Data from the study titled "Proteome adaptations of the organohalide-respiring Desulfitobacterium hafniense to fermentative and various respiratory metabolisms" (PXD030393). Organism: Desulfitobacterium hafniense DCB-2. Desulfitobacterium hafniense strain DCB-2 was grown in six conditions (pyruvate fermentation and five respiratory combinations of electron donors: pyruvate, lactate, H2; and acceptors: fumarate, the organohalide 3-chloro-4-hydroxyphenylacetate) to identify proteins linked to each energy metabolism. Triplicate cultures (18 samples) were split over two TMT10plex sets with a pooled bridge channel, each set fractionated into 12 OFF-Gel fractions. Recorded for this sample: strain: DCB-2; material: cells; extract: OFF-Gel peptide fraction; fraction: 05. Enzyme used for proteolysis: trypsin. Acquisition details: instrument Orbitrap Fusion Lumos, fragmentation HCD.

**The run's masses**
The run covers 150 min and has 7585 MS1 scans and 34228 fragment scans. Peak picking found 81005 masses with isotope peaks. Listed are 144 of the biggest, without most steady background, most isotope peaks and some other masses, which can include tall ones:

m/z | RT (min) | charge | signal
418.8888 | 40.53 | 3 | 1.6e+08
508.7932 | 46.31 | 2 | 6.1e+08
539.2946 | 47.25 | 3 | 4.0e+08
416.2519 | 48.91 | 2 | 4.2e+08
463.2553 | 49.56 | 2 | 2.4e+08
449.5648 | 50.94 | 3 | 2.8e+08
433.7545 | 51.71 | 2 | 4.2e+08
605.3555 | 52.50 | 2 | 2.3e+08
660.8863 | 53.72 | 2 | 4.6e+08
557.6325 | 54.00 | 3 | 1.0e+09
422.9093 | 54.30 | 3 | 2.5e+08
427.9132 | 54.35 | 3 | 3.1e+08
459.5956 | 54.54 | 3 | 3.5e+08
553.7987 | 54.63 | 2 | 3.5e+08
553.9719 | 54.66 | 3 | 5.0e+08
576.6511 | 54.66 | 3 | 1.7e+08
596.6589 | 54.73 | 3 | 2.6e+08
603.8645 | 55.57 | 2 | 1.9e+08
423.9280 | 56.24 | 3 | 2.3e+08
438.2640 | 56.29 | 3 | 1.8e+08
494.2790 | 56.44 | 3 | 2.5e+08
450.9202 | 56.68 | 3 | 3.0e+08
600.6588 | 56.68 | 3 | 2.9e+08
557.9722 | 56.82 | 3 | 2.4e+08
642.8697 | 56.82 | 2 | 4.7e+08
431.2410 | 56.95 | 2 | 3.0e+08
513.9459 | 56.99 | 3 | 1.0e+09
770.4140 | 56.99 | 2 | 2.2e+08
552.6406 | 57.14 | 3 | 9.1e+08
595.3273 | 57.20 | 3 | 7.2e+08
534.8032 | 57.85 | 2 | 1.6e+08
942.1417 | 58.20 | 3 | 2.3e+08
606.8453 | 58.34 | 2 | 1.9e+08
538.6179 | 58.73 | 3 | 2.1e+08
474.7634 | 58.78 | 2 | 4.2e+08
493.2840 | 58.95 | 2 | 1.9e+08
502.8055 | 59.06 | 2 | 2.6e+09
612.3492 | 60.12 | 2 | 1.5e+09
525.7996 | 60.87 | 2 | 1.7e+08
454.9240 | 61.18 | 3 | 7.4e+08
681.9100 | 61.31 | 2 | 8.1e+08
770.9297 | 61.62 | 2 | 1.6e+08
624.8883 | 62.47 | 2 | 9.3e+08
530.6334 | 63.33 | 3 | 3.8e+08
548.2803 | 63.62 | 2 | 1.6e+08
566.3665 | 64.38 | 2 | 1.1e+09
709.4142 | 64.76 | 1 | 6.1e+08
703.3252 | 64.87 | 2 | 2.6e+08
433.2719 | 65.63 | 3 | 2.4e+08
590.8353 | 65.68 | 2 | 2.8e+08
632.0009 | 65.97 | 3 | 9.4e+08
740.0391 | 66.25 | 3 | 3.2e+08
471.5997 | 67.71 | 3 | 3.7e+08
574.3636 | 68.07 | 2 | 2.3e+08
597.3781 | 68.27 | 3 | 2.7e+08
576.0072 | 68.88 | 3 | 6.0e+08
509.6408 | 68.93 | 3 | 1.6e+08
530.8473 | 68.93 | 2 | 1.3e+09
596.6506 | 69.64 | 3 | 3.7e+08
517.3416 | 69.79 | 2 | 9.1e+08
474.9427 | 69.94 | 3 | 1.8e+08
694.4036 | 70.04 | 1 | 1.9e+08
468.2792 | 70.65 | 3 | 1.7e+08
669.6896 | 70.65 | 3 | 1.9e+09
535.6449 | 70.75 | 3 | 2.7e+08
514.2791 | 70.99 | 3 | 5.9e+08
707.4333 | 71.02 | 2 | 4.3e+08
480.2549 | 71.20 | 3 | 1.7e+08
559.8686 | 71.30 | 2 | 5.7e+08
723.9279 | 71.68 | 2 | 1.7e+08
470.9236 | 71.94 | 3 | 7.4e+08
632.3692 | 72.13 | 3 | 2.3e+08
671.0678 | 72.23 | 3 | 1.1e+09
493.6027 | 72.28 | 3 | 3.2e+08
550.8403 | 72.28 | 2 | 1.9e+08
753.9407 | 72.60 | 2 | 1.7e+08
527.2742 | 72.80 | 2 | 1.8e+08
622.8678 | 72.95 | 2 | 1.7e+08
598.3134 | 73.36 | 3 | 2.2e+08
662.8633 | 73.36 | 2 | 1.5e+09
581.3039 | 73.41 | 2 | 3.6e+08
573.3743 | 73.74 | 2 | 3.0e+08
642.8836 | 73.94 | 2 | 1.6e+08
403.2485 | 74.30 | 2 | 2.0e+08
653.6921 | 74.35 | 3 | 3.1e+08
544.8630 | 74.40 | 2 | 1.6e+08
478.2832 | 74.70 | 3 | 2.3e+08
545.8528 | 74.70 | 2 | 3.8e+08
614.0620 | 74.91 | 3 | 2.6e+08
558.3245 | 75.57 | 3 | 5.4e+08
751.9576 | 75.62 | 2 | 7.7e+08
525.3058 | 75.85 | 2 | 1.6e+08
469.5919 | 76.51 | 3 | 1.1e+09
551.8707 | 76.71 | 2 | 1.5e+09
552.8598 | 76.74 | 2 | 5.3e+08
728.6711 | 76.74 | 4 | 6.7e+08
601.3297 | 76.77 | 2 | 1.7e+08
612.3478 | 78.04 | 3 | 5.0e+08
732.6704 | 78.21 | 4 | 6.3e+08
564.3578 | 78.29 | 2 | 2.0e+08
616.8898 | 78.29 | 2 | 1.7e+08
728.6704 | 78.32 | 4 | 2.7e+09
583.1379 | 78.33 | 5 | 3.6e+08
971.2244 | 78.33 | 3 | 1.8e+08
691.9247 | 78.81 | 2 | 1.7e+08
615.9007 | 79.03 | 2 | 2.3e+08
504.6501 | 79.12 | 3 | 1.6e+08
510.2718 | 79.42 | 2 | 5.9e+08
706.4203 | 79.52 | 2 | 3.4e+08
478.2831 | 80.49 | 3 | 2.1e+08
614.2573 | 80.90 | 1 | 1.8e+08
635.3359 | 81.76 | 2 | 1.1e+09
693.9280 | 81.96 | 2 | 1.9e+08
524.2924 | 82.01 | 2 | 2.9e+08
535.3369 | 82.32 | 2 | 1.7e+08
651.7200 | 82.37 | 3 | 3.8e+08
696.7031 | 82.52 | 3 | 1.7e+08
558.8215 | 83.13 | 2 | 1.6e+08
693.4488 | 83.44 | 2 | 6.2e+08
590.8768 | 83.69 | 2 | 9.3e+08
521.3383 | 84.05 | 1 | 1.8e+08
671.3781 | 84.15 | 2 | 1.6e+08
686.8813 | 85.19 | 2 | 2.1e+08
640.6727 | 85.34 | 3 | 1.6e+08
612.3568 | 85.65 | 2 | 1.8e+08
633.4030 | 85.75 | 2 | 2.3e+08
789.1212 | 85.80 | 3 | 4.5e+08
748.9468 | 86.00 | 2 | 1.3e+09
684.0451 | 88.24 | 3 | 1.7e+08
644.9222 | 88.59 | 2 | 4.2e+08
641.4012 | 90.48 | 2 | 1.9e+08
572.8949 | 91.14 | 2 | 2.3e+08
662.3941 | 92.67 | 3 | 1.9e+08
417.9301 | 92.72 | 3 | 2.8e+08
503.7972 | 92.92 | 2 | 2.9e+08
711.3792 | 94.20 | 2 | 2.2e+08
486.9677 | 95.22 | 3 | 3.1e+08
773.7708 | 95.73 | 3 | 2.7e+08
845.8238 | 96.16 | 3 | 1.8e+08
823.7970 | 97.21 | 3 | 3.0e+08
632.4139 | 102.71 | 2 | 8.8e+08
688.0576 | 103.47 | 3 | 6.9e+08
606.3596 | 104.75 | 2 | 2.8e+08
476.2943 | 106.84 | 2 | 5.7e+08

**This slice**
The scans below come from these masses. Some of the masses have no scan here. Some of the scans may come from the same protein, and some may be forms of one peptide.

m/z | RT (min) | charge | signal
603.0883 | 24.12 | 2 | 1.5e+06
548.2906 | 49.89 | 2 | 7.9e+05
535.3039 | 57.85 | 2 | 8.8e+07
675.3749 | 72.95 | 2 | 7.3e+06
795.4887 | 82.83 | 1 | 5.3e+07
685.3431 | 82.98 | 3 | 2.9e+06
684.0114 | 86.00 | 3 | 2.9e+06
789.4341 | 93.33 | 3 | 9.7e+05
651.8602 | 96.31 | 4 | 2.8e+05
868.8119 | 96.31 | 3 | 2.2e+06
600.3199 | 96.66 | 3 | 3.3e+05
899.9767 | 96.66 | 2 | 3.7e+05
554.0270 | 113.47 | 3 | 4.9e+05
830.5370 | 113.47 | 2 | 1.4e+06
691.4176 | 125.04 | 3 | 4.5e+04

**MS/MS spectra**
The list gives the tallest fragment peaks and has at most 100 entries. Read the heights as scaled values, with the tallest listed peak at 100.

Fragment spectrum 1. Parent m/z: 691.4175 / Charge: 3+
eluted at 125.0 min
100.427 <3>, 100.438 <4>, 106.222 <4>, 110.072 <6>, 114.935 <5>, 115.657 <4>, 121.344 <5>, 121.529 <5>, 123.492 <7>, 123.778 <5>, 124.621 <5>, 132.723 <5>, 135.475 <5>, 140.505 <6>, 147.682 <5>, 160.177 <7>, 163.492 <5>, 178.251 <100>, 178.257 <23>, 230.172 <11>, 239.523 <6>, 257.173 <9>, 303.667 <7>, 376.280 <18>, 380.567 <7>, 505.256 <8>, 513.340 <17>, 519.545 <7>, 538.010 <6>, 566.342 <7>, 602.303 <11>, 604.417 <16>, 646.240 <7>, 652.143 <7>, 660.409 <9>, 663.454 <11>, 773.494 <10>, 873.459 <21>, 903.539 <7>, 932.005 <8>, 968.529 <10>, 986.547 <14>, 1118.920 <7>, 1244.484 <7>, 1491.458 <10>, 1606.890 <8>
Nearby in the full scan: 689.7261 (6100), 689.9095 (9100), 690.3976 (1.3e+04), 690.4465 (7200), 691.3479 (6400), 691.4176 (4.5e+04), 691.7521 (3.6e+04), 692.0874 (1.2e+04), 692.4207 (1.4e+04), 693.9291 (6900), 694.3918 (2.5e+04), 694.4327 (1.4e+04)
Potential peptides:
* [TMT6plex]-QEDIGTLLTVLFHK[TMT6plex] (99%)
Source protein: Uncharacterized protein (Dhaf_2184, B8FSK7)
Marked peaks: 110.07 imm H | 230.17 cleaved tag | 257.17 y_2^2 | 376.28 y_1 | 513.34 y_2 | 602.30 b_3 | 660.41 y_3 | 773.49 y_4 | 873.46 b_6 | 968.53 b_7-H2O | 986.55 b_7

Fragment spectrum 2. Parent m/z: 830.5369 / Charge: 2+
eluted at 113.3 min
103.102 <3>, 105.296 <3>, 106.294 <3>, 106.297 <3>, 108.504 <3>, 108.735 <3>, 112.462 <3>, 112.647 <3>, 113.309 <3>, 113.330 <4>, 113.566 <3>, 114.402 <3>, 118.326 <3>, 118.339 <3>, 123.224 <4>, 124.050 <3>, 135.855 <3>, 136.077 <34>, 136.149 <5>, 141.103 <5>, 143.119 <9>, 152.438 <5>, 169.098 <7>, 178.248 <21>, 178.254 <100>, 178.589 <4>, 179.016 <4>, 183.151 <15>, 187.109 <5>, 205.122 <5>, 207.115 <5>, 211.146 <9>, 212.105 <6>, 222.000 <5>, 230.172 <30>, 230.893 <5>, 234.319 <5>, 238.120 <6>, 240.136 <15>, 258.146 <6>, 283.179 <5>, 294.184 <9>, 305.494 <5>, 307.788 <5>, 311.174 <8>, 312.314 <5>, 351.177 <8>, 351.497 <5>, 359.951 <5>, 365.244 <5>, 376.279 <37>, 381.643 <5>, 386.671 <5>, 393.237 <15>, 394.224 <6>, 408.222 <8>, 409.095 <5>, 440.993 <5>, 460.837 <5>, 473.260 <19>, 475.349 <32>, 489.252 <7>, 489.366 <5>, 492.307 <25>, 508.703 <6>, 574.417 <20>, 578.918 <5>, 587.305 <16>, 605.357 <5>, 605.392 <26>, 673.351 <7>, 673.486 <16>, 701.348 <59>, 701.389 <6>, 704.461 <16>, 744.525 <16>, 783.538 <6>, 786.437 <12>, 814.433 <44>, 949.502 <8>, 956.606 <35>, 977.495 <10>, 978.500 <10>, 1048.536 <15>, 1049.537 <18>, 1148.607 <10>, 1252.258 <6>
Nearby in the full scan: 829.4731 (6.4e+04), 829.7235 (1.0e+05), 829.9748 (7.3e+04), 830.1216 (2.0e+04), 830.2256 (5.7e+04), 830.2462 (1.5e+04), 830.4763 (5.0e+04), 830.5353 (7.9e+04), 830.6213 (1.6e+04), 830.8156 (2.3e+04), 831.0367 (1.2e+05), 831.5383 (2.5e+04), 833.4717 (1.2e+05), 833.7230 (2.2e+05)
Potential peptides:
* [TMT6plex]-YVLVPGIAELK[TMT6plex] (95%)
Source protein: REase associating with pPIWI RE domain-containing protein (Dhaf_0645, B8FVS4)
Marked peaks: 136.08 imm Y | 230.17 cleaved tag | 365.24 a_1 | 376.28 y_1 | 393.24 b_1 | 489.37 y_2 | 492.31 b_2 | 605.39 b_3 | 704.46 b_4 | 956.61 y_7
Likely also present: [TMT6plex]-GADNNLYAVGTPLTSSVANPAAASVAVVVK[TMT6plex]/4 at m/z 829.47, with 473.26 b_3 | 475.35 y_2 | 574.42 y_3 | 587.31 b_4 | 673.49 y_4 | 701.35 b_5 | 744.53 y_5 | 814.43 b_6 | 977.50 b_7 | 1048.54 b_8

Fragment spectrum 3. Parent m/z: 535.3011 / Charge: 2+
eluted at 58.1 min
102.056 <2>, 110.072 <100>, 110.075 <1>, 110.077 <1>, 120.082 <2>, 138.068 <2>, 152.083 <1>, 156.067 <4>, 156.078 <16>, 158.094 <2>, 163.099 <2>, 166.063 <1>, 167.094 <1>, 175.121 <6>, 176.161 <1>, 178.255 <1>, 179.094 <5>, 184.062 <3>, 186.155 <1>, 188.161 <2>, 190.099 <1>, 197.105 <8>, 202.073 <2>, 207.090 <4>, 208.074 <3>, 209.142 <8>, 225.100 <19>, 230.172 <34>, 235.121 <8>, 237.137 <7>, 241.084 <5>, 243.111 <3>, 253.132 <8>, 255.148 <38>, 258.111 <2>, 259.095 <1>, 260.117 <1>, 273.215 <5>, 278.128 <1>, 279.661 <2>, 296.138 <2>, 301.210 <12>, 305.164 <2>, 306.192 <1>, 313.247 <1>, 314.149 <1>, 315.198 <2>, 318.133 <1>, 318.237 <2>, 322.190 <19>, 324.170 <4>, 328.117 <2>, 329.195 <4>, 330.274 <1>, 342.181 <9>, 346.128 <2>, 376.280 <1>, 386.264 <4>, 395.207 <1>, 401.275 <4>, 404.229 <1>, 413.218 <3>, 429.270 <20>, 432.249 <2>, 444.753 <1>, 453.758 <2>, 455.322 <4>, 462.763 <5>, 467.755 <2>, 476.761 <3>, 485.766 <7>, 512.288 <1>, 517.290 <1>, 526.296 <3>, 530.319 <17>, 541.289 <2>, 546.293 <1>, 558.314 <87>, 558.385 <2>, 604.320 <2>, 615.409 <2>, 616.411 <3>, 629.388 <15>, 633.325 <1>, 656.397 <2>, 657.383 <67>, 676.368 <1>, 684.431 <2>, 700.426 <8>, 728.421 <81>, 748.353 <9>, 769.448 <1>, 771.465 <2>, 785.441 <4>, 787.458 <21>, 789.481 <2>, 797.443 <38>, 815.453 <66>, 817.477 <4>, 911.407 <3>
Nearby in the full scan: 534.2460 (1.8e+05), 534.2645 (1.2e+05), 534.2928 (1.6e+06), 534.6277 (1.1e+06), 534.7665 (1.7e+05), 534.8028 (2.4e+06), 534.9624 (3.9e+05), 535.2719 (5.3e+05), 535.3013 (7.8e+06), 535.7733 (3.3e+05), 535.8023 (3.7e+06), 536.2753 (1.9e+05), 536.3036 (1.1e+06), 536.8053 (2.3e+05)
Potential peptides:
* [TMT6plex]-AQEVASHV (99%)
Source protein: ATP-dependent endonuclease of the OLD family-like protein (Dhaf_0640, B8FV59)
Marked peaks: 102.06 imm E | 110.07 imm H | 197.11 internal-SH-CO | 207.09 internal-SH-H2O | 225.10 internal-SH | 230.17 cleaved tag | 237.14 y_2-H2O | 255.15 y_2 | 258.11 internal-QE | 273.22 a_1 | 278.13 internal-ASH-H2O | 296.14 internal-ASH | 301.21 b_1 | 324.17 y_3-H2O | 342.18 y_3 | 395.21 y_4-H2O | 401.28 a_2 | 413.22 y_4 | 429.27 b_2 | 467.76 b_7-H2O^2 | 476.76 b_7^2 | 512.29 y_5 | 526.30 precursor-H2O^2 | 530.32 a_3 | 541.29 b_3-NH3 | 558.31 b_3 | 629.39 a_4 | 657.38 b_4 | 700.43 a_5 | 728.42 b_5 | 787.46 a_6 | 797.44 b_6-H2O | 815.45 b_6

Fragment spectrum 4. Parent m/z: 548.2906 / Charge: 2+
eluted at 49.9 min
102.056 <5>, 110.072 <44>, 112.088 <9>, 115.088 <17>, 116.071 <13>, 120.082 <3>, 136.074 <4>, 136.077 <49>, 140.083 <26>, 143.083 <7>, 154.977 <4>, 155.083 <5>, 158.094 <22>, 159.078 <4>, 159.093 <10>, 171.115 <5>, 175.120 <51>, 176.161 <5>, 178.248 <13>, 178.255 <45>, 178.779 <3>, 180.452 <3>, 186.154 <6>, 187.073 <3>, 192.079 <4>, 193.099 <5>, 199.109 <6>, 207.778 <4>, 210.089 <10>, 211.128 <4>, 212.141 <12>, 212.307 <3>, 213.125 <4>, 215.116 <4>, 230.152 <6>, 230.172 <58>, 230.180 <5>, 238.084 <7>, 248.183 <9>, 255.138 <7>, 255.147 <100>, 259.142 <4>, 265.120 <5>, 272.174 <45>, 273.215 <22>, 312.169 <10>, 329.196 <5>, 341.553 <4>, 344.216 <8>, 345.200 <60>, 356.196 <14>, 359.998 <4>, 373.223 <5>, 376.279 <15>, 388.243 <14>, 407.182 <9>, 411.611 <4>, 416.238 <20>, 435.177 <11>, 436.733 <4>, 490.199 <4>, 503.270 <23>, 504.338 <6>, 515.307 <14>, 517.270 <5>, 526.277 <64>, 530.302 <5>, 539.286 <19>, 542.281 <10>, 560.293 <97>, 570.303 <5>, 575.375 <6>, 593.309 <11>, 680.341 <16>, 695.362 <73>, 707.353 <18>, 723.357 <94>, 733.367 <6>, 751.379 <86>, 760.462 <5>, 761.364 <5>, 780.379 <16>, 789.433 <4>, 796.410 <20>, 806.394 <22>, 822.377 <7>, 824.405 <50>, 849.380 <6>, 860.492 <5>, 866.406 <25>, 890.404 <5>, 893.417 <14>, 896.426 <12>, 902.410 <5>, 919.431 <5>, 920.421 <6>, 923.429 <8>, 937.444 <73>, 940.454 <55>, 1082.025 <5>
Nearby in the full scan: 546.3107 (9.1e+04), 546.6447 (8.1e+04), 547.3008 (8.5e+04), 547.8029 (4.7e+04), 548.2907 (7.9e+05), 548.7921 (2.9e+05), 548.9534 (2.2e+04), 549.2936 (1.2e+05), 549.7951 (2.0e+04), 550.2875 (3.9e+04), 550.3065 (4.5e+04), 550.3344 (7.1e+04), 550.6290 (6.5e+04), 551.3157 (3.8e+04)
Potential peptides:
* [TMT6plex]-DASGYTPR (99%)
Source protein: ATP-dependent endonuclease of the OLD family-like protein (Dhaf_0640, B8FV59)
Marked peaks: 112.09 imm R-NH3 | 136.08 imm Y | 158.09 y_1-NH3 | 159.08 internal-AS | 171.12 internal-TP-CO | 175.12 y_1 | 199.11 internal-TP | 230.17 cleaved tag | 255.15 y_2-NH3 | 265.12 internal-YT | 272.17 y_2 | 345.20 b_1 | 356.20 y_3-NH3 | 373.22 y_3 | 388.24 a_2 | 416.24 b_2 | 503.27 b_3 | 539.29 precursor-H2O^2 | 542.28 b_4-H2O | 560.29 b_4 | 593.31 y_5 | 680.34 y_6 | 695.36 a_5 | 723.36 b_5 | 733.37 y_7-H2O | 751.38 y_7 | 796.41 a_6 | 806.39 b_6-H2O | 824.41 b_6

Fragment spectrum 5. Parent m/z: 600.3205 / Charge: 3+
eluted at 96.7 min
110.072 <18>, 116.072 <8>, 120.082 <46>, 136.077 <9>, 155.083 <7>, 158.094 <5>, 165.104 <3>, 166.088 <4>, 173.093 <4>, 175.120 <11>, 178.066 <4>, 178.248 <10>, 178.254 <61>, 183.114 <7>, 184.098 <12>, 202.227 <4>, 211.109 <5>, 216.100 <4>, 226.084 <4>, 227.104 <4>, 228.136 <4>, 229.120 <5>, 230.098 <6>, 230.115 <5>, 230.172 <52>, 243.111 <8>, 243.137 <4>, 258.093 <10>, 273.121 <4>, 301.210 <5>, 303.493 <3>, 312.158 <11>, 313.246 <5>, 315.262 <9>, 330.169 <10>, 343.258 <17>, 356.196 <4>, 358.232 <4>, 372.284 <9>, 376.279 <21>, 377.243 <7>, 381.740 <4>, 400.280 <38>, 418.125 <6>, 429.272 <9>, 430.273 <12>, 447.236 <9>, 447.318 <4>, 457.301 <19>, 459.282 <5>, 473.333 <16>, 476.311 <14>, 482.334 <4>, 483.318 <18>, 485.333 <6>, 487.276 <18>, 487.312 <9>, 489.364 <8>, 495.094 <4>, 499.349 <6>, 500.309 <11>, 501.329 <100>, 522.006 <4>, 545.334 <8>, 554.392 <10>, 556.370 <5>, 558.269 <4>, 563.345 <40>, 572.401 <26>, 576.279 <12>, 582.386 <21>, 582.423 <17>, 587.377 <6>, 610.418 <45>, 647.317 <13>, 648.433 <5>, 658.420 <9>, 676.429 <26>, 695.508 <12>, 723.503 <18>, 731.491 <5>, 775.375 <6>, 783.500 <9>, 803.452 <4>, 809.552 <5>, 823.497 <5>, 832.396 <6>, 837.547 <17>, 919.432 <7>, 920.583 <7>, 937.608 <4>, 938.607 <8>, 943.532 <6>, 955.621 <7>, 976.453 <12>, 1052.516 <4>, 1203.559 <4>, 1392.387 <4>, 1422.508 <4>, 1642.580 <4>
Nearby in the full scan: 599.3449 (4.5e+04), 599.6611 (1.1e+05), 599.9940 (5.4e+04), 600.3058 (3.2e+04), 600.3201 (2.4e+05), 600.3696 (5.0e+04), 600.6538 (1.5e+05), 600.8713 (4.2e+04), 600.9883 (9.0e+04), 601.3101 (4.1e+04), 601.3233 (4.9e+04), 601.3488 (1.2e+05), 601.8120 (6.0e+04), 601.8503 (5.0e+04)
Potential peptides:
* [TMT6plex]-FVSIFGSGQAENSAR (99%)
Source protein: Uncharacterized protein (Dhaf_2184, B8FSK7)
Marked peaks: 120.08 imm F | 158.09 y_1-NH3 | 175.12 y_1 | 230.17 cleaved tag | 273.12 internal-SGQ | 377.24 b_1 | 447.24 y_4 | 476.31 b_2 | 545.33 b_3-H2O | 558.27 y_5-H2O | 563.35 b_3 | 576.28 y_5 | 647.32 y_6 | 648.43 a_4 | 658.42 b_4-H2O | 676.43 b_4 | 775.38 y_7 | 823.50 b_5 | 832.40 y_8 | 919.43 y_9 | 976.45 y_10

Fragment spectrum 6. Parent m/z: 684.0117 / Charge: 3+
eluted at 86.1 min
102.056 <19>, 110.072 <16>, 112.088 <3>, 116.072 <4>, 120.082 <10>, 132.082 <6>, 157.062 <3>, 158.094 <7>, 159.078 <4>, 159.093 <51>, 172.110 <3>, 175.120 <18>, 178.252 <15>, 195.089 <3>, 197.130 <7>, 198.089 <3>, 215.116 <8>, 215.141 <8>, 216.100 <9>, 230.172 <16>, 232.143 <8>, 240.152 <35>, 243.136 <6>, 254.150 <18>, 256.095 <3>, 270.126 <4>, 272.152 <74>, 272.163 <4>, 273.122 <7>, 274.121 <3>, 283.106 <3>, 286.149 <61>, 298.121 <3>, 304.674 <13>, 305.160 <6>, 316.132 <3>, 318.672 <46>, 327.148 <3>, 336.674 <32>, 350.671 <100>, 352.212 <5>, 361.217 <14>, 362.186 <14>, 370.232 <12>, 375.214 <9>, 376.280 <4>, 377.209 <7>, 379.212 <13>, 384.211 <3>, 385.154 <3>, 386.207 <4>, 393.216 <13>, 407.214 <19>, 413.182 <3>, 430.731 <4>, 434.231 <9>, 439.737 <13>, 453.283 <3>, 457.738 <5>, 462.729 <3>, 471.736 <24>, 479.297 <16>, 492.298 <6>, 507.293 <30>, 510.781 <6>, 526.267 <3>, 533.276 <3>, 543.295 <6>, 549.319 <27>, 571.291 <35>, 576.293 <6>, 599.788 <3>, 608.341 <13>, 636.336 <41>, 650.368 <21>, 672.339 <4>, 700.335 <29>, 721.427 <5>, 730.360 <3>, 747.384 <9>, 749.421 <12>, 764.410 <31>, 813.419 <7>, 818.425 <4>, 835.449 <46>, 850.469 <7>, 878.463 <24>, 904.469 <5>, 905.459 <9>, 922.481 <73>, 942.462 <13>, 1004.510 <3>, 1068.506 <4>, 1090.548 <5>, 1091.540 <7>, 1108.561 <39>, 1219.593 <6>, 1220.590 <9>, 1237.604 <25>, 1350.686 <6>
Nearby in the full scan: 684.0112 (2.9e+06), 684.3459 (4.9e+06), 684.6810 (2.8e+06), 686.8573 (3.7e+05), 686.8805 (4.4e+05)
Potential peptides:
* [TMT6plex]-M[Oxidation]GHEIEWSANTGLFGR (99%)
Source protein: Gamma-glutamyltransferase (Dhaf_3867, B8FS95)
Marked peaks: 102.06 imm E | 110.07 imm H | 112.09 imm R-NH3 | 120.08 imm F | 158.09 y_1-NH3 | 159.08 internal-SA | 159.09 imm W | 175.12 y_1 | 195.09 internal-GH | 198.09 internal-NT-H2O | 215.12 y_2-NH3 | 215.14 internal-EI-CO | 216.10 internal-NT | 230.17 cleaved tag | 232.14 y_2 | 243.14 internal-EI | 254.15 internal-TGL-H2O | 272.16 internal-TGL | 273.12 internal-SAN | 274.12 internal-WS | 286.15 b_3^2 | 298.12 internal-EW-H2O | 316.13 internal-EW | 350.67 b_4^2 | 362.19 y_3-NH3 | 370.23 b_2-CH4SO | 377.21 b_1 | 379.21 y_3 | 386.21 internal-NTGL | 407.21 b_5^2 | 434.23 b_2 | 462.73 b_6-H2O^2 | 471.74 b_6^2 | 492.30 y_4 | 507.29 b_3-CH4SO | 543.30 a_3 | 549.32 y_5 | 571.29 b_3 | 636.34 b_4-CH4SO | 650.37 y_6 | 672.34 a_4 | 700.34 b_4 | 747.38 y_7-NH3 | 749.42 b_5-CH4SO | 764.41 y_7 | 813.42 b_5 | 818.43 y_8-NH3 | 835.45 y_8 | 878.46 b_6-CH4SO | 904.47 y_9-H2O | 905.46 y_9-NH3 | 922.48 y_9 | 942.46 b_6 | 1090.55 y_10-H2O | 1091.54 y_10-NH3 | 1108.56 y_10 | 1219.59 y_11-H2O | 1220.59 y_11-NH3 | 1237.60 y_11 | 1350.69 y_12

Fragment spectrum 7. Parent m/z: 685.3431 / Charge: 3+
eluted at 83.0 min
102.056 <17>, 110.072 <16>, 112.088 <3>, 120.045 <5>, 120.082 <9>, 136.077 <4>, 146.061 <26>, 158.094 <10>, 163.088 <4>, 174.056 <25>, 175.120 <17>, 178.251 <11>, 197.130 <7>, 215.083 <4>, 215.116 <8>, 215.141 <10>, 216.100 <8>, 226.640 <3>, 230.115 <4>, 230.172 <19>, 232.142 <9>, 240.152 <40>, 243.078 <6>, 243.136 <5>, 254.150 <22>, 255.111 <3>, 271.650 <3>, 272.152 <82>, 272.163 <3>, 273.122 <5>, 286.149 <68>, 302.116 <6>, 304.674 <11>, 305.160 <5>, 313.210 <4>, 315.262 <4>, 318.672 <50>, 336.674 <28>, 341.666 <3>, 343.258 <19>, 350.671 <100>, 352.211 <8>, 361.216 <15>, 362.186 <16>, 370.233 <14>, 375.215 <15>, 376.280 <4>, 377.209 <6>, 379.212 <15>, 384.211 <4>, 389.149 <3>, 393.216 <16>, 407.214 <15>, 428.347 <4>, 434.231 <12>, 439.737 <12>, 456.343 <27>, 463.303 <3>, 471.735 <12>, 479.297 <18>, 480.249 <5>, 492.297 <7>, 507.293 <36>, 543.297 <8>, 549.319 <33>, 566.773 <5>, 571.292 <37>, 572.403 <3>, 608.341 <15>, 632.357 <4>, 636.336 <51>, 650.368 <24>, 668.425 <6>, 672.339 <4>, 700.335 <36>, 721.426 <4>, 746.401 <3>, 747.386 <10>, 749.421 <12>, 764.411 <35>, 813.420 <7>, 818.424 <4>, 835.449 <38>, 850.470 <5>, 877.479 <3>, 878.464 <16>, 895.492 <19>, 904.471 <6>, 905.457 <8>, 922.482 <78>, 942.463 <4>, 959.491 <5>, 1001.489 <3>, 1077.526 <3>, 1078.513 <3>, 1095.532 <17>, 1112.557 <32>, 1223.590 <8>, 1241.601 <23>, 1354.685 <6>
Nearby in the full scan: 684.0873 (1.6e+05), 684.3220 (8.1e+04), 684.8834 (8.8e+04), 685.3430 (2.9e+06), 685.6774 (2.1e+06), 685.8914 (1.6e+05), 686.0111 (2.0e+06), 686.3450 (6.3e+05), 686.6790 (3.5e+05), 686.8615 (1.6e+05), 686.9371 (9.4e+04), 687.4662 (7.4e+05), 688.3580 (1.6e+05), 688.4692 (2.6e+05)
Relative to scan 6, this peptide measures about 3.99 Da heavier. Recurring here: that scan's y_2, y_3, y_4, y_5, y_6, y_7, y_8 and y_9. Shifted by that mass: that scan's y_10 to 1112.56, y_11 to 1241.60, y_12 to 1354.69.
Potential peptides:
* [TMT6plex]-M[Oxidation]GHEIEW[Trp->Kynurenin]SANTGLFGR (90%)
Source protein: Gamma-glutamyltransferase (Dhaf_3867, B8FS95)
Marked peaks: 102.06 imm E | 110.07 imm H | 112.09 imm R-NH3 | 120.08 imm F | 158.09 y_1-NH3 | 175.12 y_1 | 215.12 y_2-NH3 | 215.14 internal-EI-CO | 216.10 internal-NT | 230.17 cleaved tag | 232.14 y_2 | 243.14 internal-EI | 254.15 internal-TGL-H2O | 255.11 internal-SAN-H2O | 272.16 internal-TGL | 273.12 internal-SAN | 286.15 b_3^2 | 341.67 b_4-H2O^2 | 350.67 b_4^2 | 362.19 y_3-NH3 | 370.23 b_2-CH4SO | 377.21 b_1 | 379.21 y_3 | 407.21 b_5^2 | 434.23 b_2 | 471.74 b_6^2 | 492.30 y_4 | 507.29 b_3-CH4SO | 543.30 a_3 | 549.32 y_5 | 566.77 b_7^2 | 571.29 b_3 | 632.36 y_6-H2O | 636.34 b_4-CH4SO | 650.37 y_6 | 672.34 a_4 | 700.34 b_4 | 746.40 y_7-H2O | 747.39 y_7-NH3 | 749.42 b_5-CH4SO | 764.41 y_7 | 813.42 b_5 | 818.42 y_8-NH3 | 835.45 y_8 | 878.46 b_6-CH4SO | 904.47 y_9-H2O | 905.46 y_9-NH3 | 922.48 y_9 | 942.46 b_6 | 1095.53 y_10-NH3 | 1112.56 y_10 | 1223.59 y_11-H2O | 1241.60 y_11 | 1354.69 y_12

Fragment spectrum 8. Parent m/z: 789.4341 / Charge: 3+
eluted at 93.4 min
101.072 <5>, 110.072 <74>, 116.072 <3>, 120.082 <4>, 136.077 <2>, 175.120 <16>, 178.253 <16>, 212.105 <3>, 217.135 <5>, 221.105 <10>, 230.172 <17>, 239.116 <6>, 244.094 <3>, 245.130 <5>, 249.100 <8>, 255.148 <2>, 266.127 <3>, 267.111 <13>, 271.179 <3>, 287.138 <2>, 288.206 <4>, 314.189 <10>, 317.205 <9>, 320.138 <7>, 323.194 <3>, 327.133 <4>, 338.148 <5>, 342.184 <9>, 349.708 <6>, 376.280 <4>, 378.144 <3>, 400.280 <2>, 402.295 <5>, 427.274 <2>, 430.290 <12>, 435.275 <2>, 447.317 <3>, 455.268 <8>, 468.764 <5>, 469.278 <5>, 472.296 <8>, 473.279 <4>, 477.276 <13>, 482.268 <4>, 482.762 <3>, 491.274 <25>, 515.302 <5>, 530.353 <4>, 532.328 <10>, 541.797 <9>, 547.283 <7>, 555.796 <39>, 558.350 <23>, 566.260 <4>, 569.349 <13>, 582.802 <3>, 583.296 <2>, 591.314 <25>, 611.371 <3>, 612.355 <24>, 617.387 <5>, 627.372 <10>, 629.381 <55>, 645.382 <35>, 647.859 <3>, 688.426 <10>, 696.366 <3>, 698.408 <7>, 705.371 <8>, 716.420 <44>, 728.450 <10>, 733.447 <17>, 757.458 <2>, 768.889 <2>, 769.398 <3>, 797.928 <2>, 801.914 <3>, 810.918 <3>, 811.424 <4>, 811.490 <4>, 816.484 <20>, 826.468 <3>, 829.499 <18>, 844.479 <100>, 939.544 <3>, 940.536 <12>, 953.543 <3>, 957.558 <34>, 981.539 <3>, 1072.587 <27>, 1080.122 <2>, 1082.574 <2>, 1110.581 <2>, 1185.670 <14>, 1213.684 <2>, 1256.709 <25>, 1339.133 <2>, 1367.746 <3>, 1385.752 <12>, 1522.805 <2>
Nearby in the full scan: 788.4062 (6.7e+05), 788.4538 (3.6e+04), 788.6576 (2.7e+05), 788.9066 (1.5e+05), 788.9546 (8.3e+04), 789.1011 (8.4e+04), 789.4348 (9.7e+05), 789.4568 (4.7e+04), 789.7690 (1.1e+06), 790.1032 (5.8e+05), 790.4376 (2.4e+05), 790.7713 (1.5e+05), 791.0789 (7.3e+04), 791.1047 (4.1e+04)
Potential peptides:
* [TMT6plex]-SIQSAQHEALDQTVPPFLR (99%)
Source protein: Transcriptional regulator, TetR family (Dhaf_1380, B8G2B8)
Marked peaks: 101.07 imm Q | 110.07 imm H | 120.08 imm F | 175.12 y_1 | 217.14 internal-PF-CO | 230.17 cleaved tag | 239.12 internal-HE-CO | 244.09 internal-DQ | 245.13 internal-PF | 249.10 internal-HE-H2O | 266.13 internal-QH | 267.11 internal-HE | 271.18 y_2-NH3 | 287.14 internal-QSA | 288.21 y_2 | 317.21 b_1 | 320.14 internal-HEA-H2O | 338.15 internal-HEA | 342.18 internal-PPF | 402.30 a_2 | 430.29 b_2 | 435.28 y_3 | 455.27 internal-PPFL | 482.27 b_7-H2O^2 | 482.76 b_7-NH3^2 | 491.27 b_7^2 | 515.30 y_4-NH3 | 530.35 a_3 | 532.33 y_4 | 547.28 b_8-NH3^2 | 555.80 b_8^2 | 558.35 b_3 | 582.80 b_9-NH3^2 | 591.31 b_9^2 | 612.36 y_5-NH3 | 617.39 a_4 | 627.37 b_4-H2O | 629.38 y_5 | 645.38 b_4 | 647.86 b_10^2 | 688.43 a_5 | 696.37 b_11-H2O^2 | 698.41 b_5-H2O | 705.37 b_11^2 | 716.42 b_5 | 728.45 y_6 | 769.40 b_12^2 | 810.92 b_13-H2O^2 | 811.42 b_13-H2O^2 isotope | 811.49 y_7-H2O | 816.48 a_6 | 826.47 b_6-H2O | 829.50 y_7 | 844.48 b_6 | 939.54 y_8-H2O | 940.54 y_8-NH3 | 953.54 a_7 | 957.56 y_8 | 981.54 b_7 | 1072.59 y_9 | 1110.58 b_8 | 1185.67 y_10 | 1256.71 y_11 | 1367.75 y_12-H2O | 1385.75 y_12 | 1522.81 y_13

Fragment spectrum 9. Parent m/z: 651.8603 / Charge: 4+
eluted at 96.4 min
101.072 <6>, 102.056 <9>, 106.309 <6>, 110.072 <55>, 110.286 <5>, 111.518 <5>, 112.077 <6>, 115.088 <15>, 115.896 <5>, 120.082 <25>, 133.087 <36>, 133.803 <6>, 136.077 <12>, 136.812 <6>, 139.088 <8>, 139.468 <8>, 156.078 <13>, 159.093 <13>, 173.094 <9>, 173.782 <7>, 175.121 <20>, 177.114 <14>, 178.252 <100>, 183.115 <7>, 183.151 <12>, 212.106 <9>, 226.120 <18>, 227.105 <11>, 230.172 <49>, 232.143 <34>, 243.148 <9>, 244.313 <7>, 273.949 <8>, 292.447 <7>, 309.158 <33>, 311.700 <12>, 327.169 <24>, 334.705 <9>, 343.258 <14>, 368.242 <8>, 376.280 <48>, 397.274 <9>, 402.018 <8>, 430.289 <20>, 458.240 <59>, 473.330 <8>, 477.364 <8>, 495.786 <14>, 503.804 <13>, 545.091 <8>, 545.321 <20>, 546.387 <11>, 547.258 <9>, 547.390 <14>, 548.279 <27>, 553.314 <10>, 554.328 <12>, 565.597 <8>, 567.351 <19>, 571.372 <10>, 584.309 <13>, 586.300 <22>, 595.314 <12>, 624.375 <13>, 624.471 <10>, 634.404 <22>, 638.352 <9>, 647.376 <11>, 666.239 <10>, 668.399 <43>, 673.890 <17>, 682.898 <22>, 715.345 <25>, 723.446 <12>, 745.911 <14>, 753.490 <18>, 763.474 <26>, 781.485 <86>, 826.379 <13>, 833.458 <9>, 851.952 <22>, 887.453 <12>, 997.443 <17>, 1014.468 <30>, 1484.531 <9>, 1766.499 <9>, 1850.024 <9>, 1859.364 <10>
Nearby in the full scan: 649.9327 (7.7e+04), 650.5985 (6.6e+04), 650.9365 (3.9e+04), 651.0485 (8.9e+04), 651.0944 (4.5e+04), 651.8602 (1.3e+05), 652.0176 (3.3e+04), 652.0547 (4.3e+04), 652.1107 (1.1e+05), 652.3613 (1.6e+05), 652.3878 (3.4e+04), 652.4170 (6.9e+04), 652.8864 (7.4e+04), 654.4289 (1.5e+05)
Potential peptides:
* [TMT6plex]-SLHTIPQTLSGLIGNQEQPEGR (99%)
Source protein: Uncharacterized protein (Dhaf_2184, B8FSK7)
Marked peaks: 101.07 imm Q | 102.06 imm E | 110.07 imm H | 175.12 y_1 | 230.17 cleaved tag | 232.14 y_2 | 309.16 internal-PQT-H2O | 327.17 internal-PQT | 334.71 b_4^2 | 430.29 b_2 | 458.24 y_4 | 503.80 b_7^2 | 545.32 b_8-H2O^2 | 554.33 b_8^2 | 567.35 b_3 | 584.31 internal-PQTLSG | 586.30 y_5 | 668.40 b_4 | 673.89 b_11-H2O^2 | 682.90 b_11^2 | 715.35 y_6 | 753.49 a_5 | 763.47 b_5-H2O | 781.49 b_5 | 826.38 y_7-NH3 | 997.44 y_9-NH3 | 1014.47 y_9

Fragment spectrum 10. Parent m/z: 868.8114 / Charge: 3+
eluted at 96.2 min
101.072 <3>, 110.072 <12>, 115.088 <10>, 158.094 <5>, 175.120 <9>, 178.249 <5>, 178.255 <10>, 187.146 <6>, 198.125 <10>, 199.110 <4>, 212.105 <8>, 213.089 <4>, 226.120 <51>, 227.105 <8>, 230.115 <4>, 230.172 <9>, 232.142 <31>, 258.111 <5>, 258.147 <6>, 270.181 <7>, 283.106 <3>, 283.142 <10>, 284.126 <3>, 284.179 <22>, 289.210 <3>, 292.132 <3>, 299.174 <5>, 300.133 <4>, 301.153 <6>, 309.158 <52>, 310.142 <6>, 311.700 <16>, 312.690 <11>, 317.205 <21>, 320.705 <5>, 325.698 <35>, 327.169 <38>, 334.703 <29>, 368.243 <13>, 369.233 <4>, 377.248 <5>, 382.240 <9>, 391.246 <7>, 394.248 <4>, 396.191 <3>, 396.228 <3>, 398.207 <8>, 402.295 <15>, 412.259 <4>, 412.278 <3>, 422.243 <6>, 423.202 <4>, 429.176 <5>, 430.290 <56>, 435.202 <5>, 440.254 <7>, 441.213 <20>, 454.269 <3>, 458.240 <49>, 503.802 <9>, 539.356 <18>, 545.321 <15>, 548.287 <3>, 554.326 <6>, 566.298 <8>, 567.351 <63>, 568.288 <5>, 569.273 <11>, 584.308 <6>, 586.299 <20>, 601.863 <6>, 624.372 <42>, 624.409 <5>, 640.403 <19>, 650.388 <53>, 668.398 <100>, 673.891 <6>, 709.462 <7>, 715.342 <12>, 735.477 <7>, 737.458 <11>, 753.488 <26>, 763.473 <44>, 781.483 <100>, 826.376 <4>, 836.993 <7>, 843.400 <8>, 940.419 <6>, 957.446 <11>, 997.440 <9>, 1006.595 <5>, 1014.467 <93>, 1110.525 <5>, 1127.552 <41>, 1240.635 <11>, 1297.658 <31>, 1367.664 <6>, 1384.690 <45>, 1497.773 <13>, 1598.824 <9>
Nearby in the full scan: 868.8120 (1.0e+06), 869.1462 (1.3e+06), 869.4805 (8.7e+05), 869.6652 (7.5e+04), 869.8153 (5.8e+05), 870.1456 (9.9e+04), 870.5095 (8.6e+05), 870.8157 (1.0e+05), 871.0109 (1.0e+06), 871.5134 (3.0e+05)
The same neutral mass as scan 9, in a different charge state and at about the same time. The peaks in common include scan 9's b_7^2, b_8^2, y_1, y_2, y_4, y_5, y_6 and y_9.
Potential peptides:
* [TMT6plex]-SLHTIPQTLSGLIGNQEQPEGR (99%)
Source protein: Uncharacterized protein (Dhaf_2184, B8FSK7)
Marked peaks: 101.07 imm Q | 110.07 imm H | 158.09 y_1-NH3 | 175.12 y_1 | 198.13 internal-PQ-CO | 199.11 internal-PE-CO | 212.11 internal-QT-H2O | 226.12 internal-PQ | 227.11 internal-PE | 230.12 internal-QT | 230.17 cleaved tag | 232.14 y_2 | 258.11 internal-QE | 258.15 internal-LSG | 284.13 internal-PEG | 284.18 b_3^2 | 289.21 a_1 | 300.13 internal-GNQ | 309.16 internal-PQT-H2O | 317.21 b_1 | 325.70 b_4-H2O^2 | 327.17 internal-PQT | 334.70 b_4^2 | 382.24 b_5-H2O^2 | 391.25 b_5^2 | 402.30 a_2 | 412.28 b_2-H2O | 429.18 internal-GNQE | 430.29 b_2 | 440.25 internal-TIPQ | 441.21 y_4-NH3 | 458.24 y_4 | 503.80 b_7^2 | 539.36 a_3 | 545.32 b_8-H2O^2 | 554.33 b_8^2 | 567.35 b_3 | 568.29 y_5-H2O | 569.27 y_5-NH3 | 584.31 internal-PQTLSG | 586.30 y_5 | 601.86 b_9-H2O^2 | 640.40 a_4 | 650.39 b_4-H2O | 668.40 b_4 | 673.89 b_11-H2O^2 | 715.34 y_6 | 753.49 a_5 | 763.47 b_5-H2O | 781.48 b_5 | 826.38 y_7-NH3 | 843.40 y_7 | 940.42 y_8-NH3 | 957.45 y_8 | 997.44 y_9-NH3 | 1006.60 b_7 | 1014.47 y_9 | 1110.53 y_10-NH3 | 1127.55 y_10 | 1240.64 y_11 | 1297.66 y_12 | 1367.66 y_13-NH3 | 1384.69 y_13 | 1497.77 y_14 | 1598.82 y_15

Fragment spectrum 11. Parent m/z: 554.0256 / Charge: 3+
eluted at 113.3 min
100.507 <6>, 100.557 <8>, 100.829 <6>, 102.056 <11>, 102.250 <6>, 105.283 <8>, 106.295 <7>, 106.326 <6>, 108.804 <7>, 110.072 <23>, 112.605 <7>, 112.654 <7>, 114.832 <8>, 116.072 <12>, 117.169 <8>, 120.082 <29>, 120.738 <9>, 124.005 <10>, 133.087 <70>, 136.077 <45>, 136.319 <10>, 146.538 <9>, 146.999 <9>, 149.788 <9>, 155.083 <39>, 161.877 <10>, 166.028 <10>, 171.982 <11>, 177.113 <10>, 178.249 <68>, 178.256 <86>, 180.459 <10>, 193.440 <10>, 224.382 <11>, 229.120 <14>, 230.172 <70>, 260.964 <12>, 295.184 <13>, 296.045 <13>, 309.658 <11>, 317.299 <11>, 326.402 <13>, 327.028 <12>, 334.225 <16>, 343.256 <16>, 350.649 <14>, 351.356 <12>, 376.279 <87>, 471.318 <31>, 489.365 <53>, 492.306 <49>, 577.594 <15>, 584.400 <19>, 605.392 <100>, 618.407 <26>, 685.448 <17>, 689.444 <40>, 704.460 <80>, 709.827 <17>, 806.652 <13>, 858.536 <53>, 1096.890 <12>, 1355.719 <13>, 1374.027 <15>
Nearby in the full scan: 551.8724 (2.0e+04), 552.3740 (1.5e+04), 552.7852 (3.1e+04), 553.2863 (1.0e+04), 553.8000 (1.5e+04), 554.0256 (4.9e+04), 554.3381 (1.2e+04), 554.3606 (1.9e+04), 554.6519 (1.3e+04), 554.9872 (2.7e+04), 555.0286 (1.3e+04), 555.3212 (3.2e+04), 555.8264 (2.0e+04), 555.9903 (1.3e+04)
Same neutral mass as scan 2, in a different charge state and at about the same time. Shared peaks include that scan's b_2, b_3, b_4, y_1 and y_2.
Potential peptides:
* [TMT6plex]-YVLVPGIAELK[TMT6plex] (99%)
Source protein: REase associating with pPIWI RE domain-containing protein (Dhaf_0645, B8FVS4)
Marked peaks: 102.06 imm E | 136.08 imm Y | 230.17 cleaved tag | 376.28 y_1 | 489.37 y_2 | 492.31 b_2 | 605.39 b_3 | 618.41 y_3 | 689.44 y_4 | 704.46 b_4 | 858.54 b_6

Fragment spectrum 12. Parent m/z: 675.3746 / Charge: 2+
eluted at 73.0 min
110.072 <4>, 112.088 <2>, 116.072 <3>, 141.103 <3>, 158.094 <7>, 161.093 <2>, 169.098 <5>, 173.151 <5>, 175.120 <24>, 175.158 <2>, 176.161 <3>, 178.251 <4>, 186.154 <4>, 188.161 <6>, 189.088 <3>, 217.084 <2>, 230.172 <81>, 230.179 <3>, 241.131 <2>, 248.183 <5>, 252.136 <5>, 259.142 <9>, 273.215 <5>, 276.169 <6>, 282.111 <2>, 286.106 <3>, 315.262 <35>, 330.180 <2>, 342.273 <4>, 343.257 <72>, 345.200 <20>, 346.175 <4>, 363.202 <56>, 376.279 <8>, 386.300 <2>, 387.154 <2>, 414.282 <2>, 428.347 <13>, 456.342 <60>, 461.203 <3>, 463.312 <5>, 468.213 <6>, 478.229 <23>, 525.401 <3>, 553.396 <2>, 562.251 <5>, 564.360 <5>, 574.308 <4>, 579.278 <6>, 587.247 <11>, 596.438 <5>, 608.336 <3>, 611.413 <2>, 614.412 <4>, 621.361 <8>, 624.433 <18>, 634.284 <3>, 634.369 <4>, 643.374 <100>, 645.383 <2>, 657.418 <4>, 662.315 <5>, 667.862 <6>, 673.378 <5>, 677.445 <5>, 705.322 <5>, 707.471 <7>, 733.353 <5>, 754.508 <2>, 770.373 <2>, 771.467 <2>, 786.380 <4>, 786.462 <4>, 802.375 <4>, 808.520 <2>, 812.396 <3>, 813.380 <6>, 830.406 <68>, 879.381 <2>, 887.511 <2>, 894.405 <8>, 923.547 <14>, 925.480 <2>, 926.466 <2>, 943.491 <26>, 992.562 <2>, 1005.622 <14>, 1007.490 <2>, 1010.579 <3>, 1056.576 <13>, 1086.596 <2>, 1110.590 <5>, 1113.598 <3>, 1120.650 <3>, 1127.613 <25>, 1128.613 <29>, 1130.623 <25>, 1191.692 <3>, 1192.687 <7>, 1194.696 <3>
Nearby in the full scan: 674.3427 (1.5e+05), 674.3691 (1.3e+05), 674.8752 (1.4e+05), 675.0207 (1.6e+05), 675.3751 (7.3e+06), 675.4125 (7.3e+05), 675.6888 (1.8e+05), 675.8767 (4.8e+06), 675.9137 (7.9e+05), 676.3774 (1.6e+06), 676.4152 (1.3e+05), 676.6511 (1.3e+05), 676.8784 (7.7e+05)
Potential peptides:
* [TMT6plex]-LLPAM[Oxidation]TDSTR (99%)
Source protein: Uncharacterized protein (Dhaf_2184, B8FSK7)
Marked peaks: 112.09 imm R-NH3 | 158.09 y_1-NH3 | 175.12 y_1 | 230.17 cleaved tag | 259.14 y_2-NH3 | 276.17 y_2 | 315.26 a_1 | 343.26 b_1 | 346.18 y_3-NH3 | 363.20 y_3 | 428.35 a_2 | 456.34 b_2 | 461.20 y_4-NH3 | 478.23 y_4 | 525.40 a_3 | 553.40 b_3 | 562.25 y_5-NH3 | 579.28 y_5 | 596.44 a_4 | 624.43 b_4 | 643.37 precursor-CH4SO^2 | 662.32 y_6-CH4SO | 707.47 b_5-CH4SO | 733.35 y_7-CH4SO | 771.47 b_5 | 808.52 b_6-CH4SO | 830.41 y_8-CH4SO | 894.41 y_8 | 923.55 b_7-CH4SO | 943.49 y_9-CH4SO | 1007.49 y_9 | 1010.58 b_8-CH4SO | 1056.58 b_8-H2O

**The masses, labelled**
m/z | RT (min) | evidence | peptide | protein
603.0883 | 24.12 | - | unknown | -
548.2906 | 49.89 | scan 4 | [TMT6plex]-DASGYTPR | ATP-dependent endonuclease of the OLD family-like protein (B8FV59)
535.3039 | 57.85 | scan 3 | [TMT6plex]-AQEVASHV | ATP-dependent endonuclease of the OLD family-like protein (B8FV59)
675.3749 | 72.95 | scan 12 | [TMT6plex]-LLPAM[Oxidation]TDSTR | Uncharacterized protein (B8FSK7)
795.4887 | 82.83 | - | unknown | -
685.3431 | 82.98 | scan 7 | [TMT6plex]-M[Oxidation]GHEIEW[Trp->Kynurenin]SANTGLFGR | Gamma-glutamyltransferase (B8FS95)
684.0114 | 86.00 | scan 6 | [TMT6plex]-M[Oxidation]GHEIEWSANTGLFGR | Gamma-glutamyltransferase (B8FS95)
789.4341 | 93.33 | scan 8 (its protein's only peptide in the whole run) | [TMT6plex]-SIQSAQHEALDQTVPPFLR | Transcriptional regulator, TetR family (B8G2B8) (rests on one peptide)
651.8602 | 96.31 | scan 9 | [TMT6plex]-SLHTIPQTLSGLIGNQEQPEGR | Uncharacterized protein (B8FSK7)
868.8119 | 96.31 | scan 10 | [TMT6plex]-SLHTIPQTLSGLIGNQEQPEGR | Uncharacterized protein (B8FSK7)
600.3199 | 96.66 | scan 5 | [TMT6plex]-FVSIFGSGQAENSAR | Uncharacterized protein (B8FSK7)
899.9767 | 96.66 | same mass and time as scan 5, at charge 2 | [TMT6plex]-FVSIFGSGQAENSAR | Uncharacterized protein (B8FSK7)
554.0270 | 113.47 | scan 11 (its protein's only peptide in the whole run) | [TMT6plex]-YVLVPGIAELK[TMT6plex] | REase associating with pPIWI RE domain-containing protein (B8FVS4) (rests on one peptide)
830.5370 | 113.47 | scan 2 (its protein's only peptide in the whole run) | [TMT6plex]-YVLVPGIAELK[TMT6plex] | REase associating with pPIWI RE domain-containing protein (B8FVS4) (rests on one peptide)
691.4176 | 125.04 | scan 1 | [TMT6plex]-QEDIGTLLTVLFHK[TMT6plex] | Uncharacterized protein (B8FSK7)

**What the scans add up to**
- Scans 1, 5, 9, 10 and 12: 4 peptides of Uncharacterized protein (Dhaf_2184, B8FSK7). These scans cover residues 128-149, 184-197, 354-368 and 657-666 of its 709 residues.
- Scans 3 and 4: 2 peptides of ATP-dependent endonuclease of the OLD family-like protein (Dhaf_0640, B8FV59). These scans cover residues 534-541 and 594-601 of its 601 residues.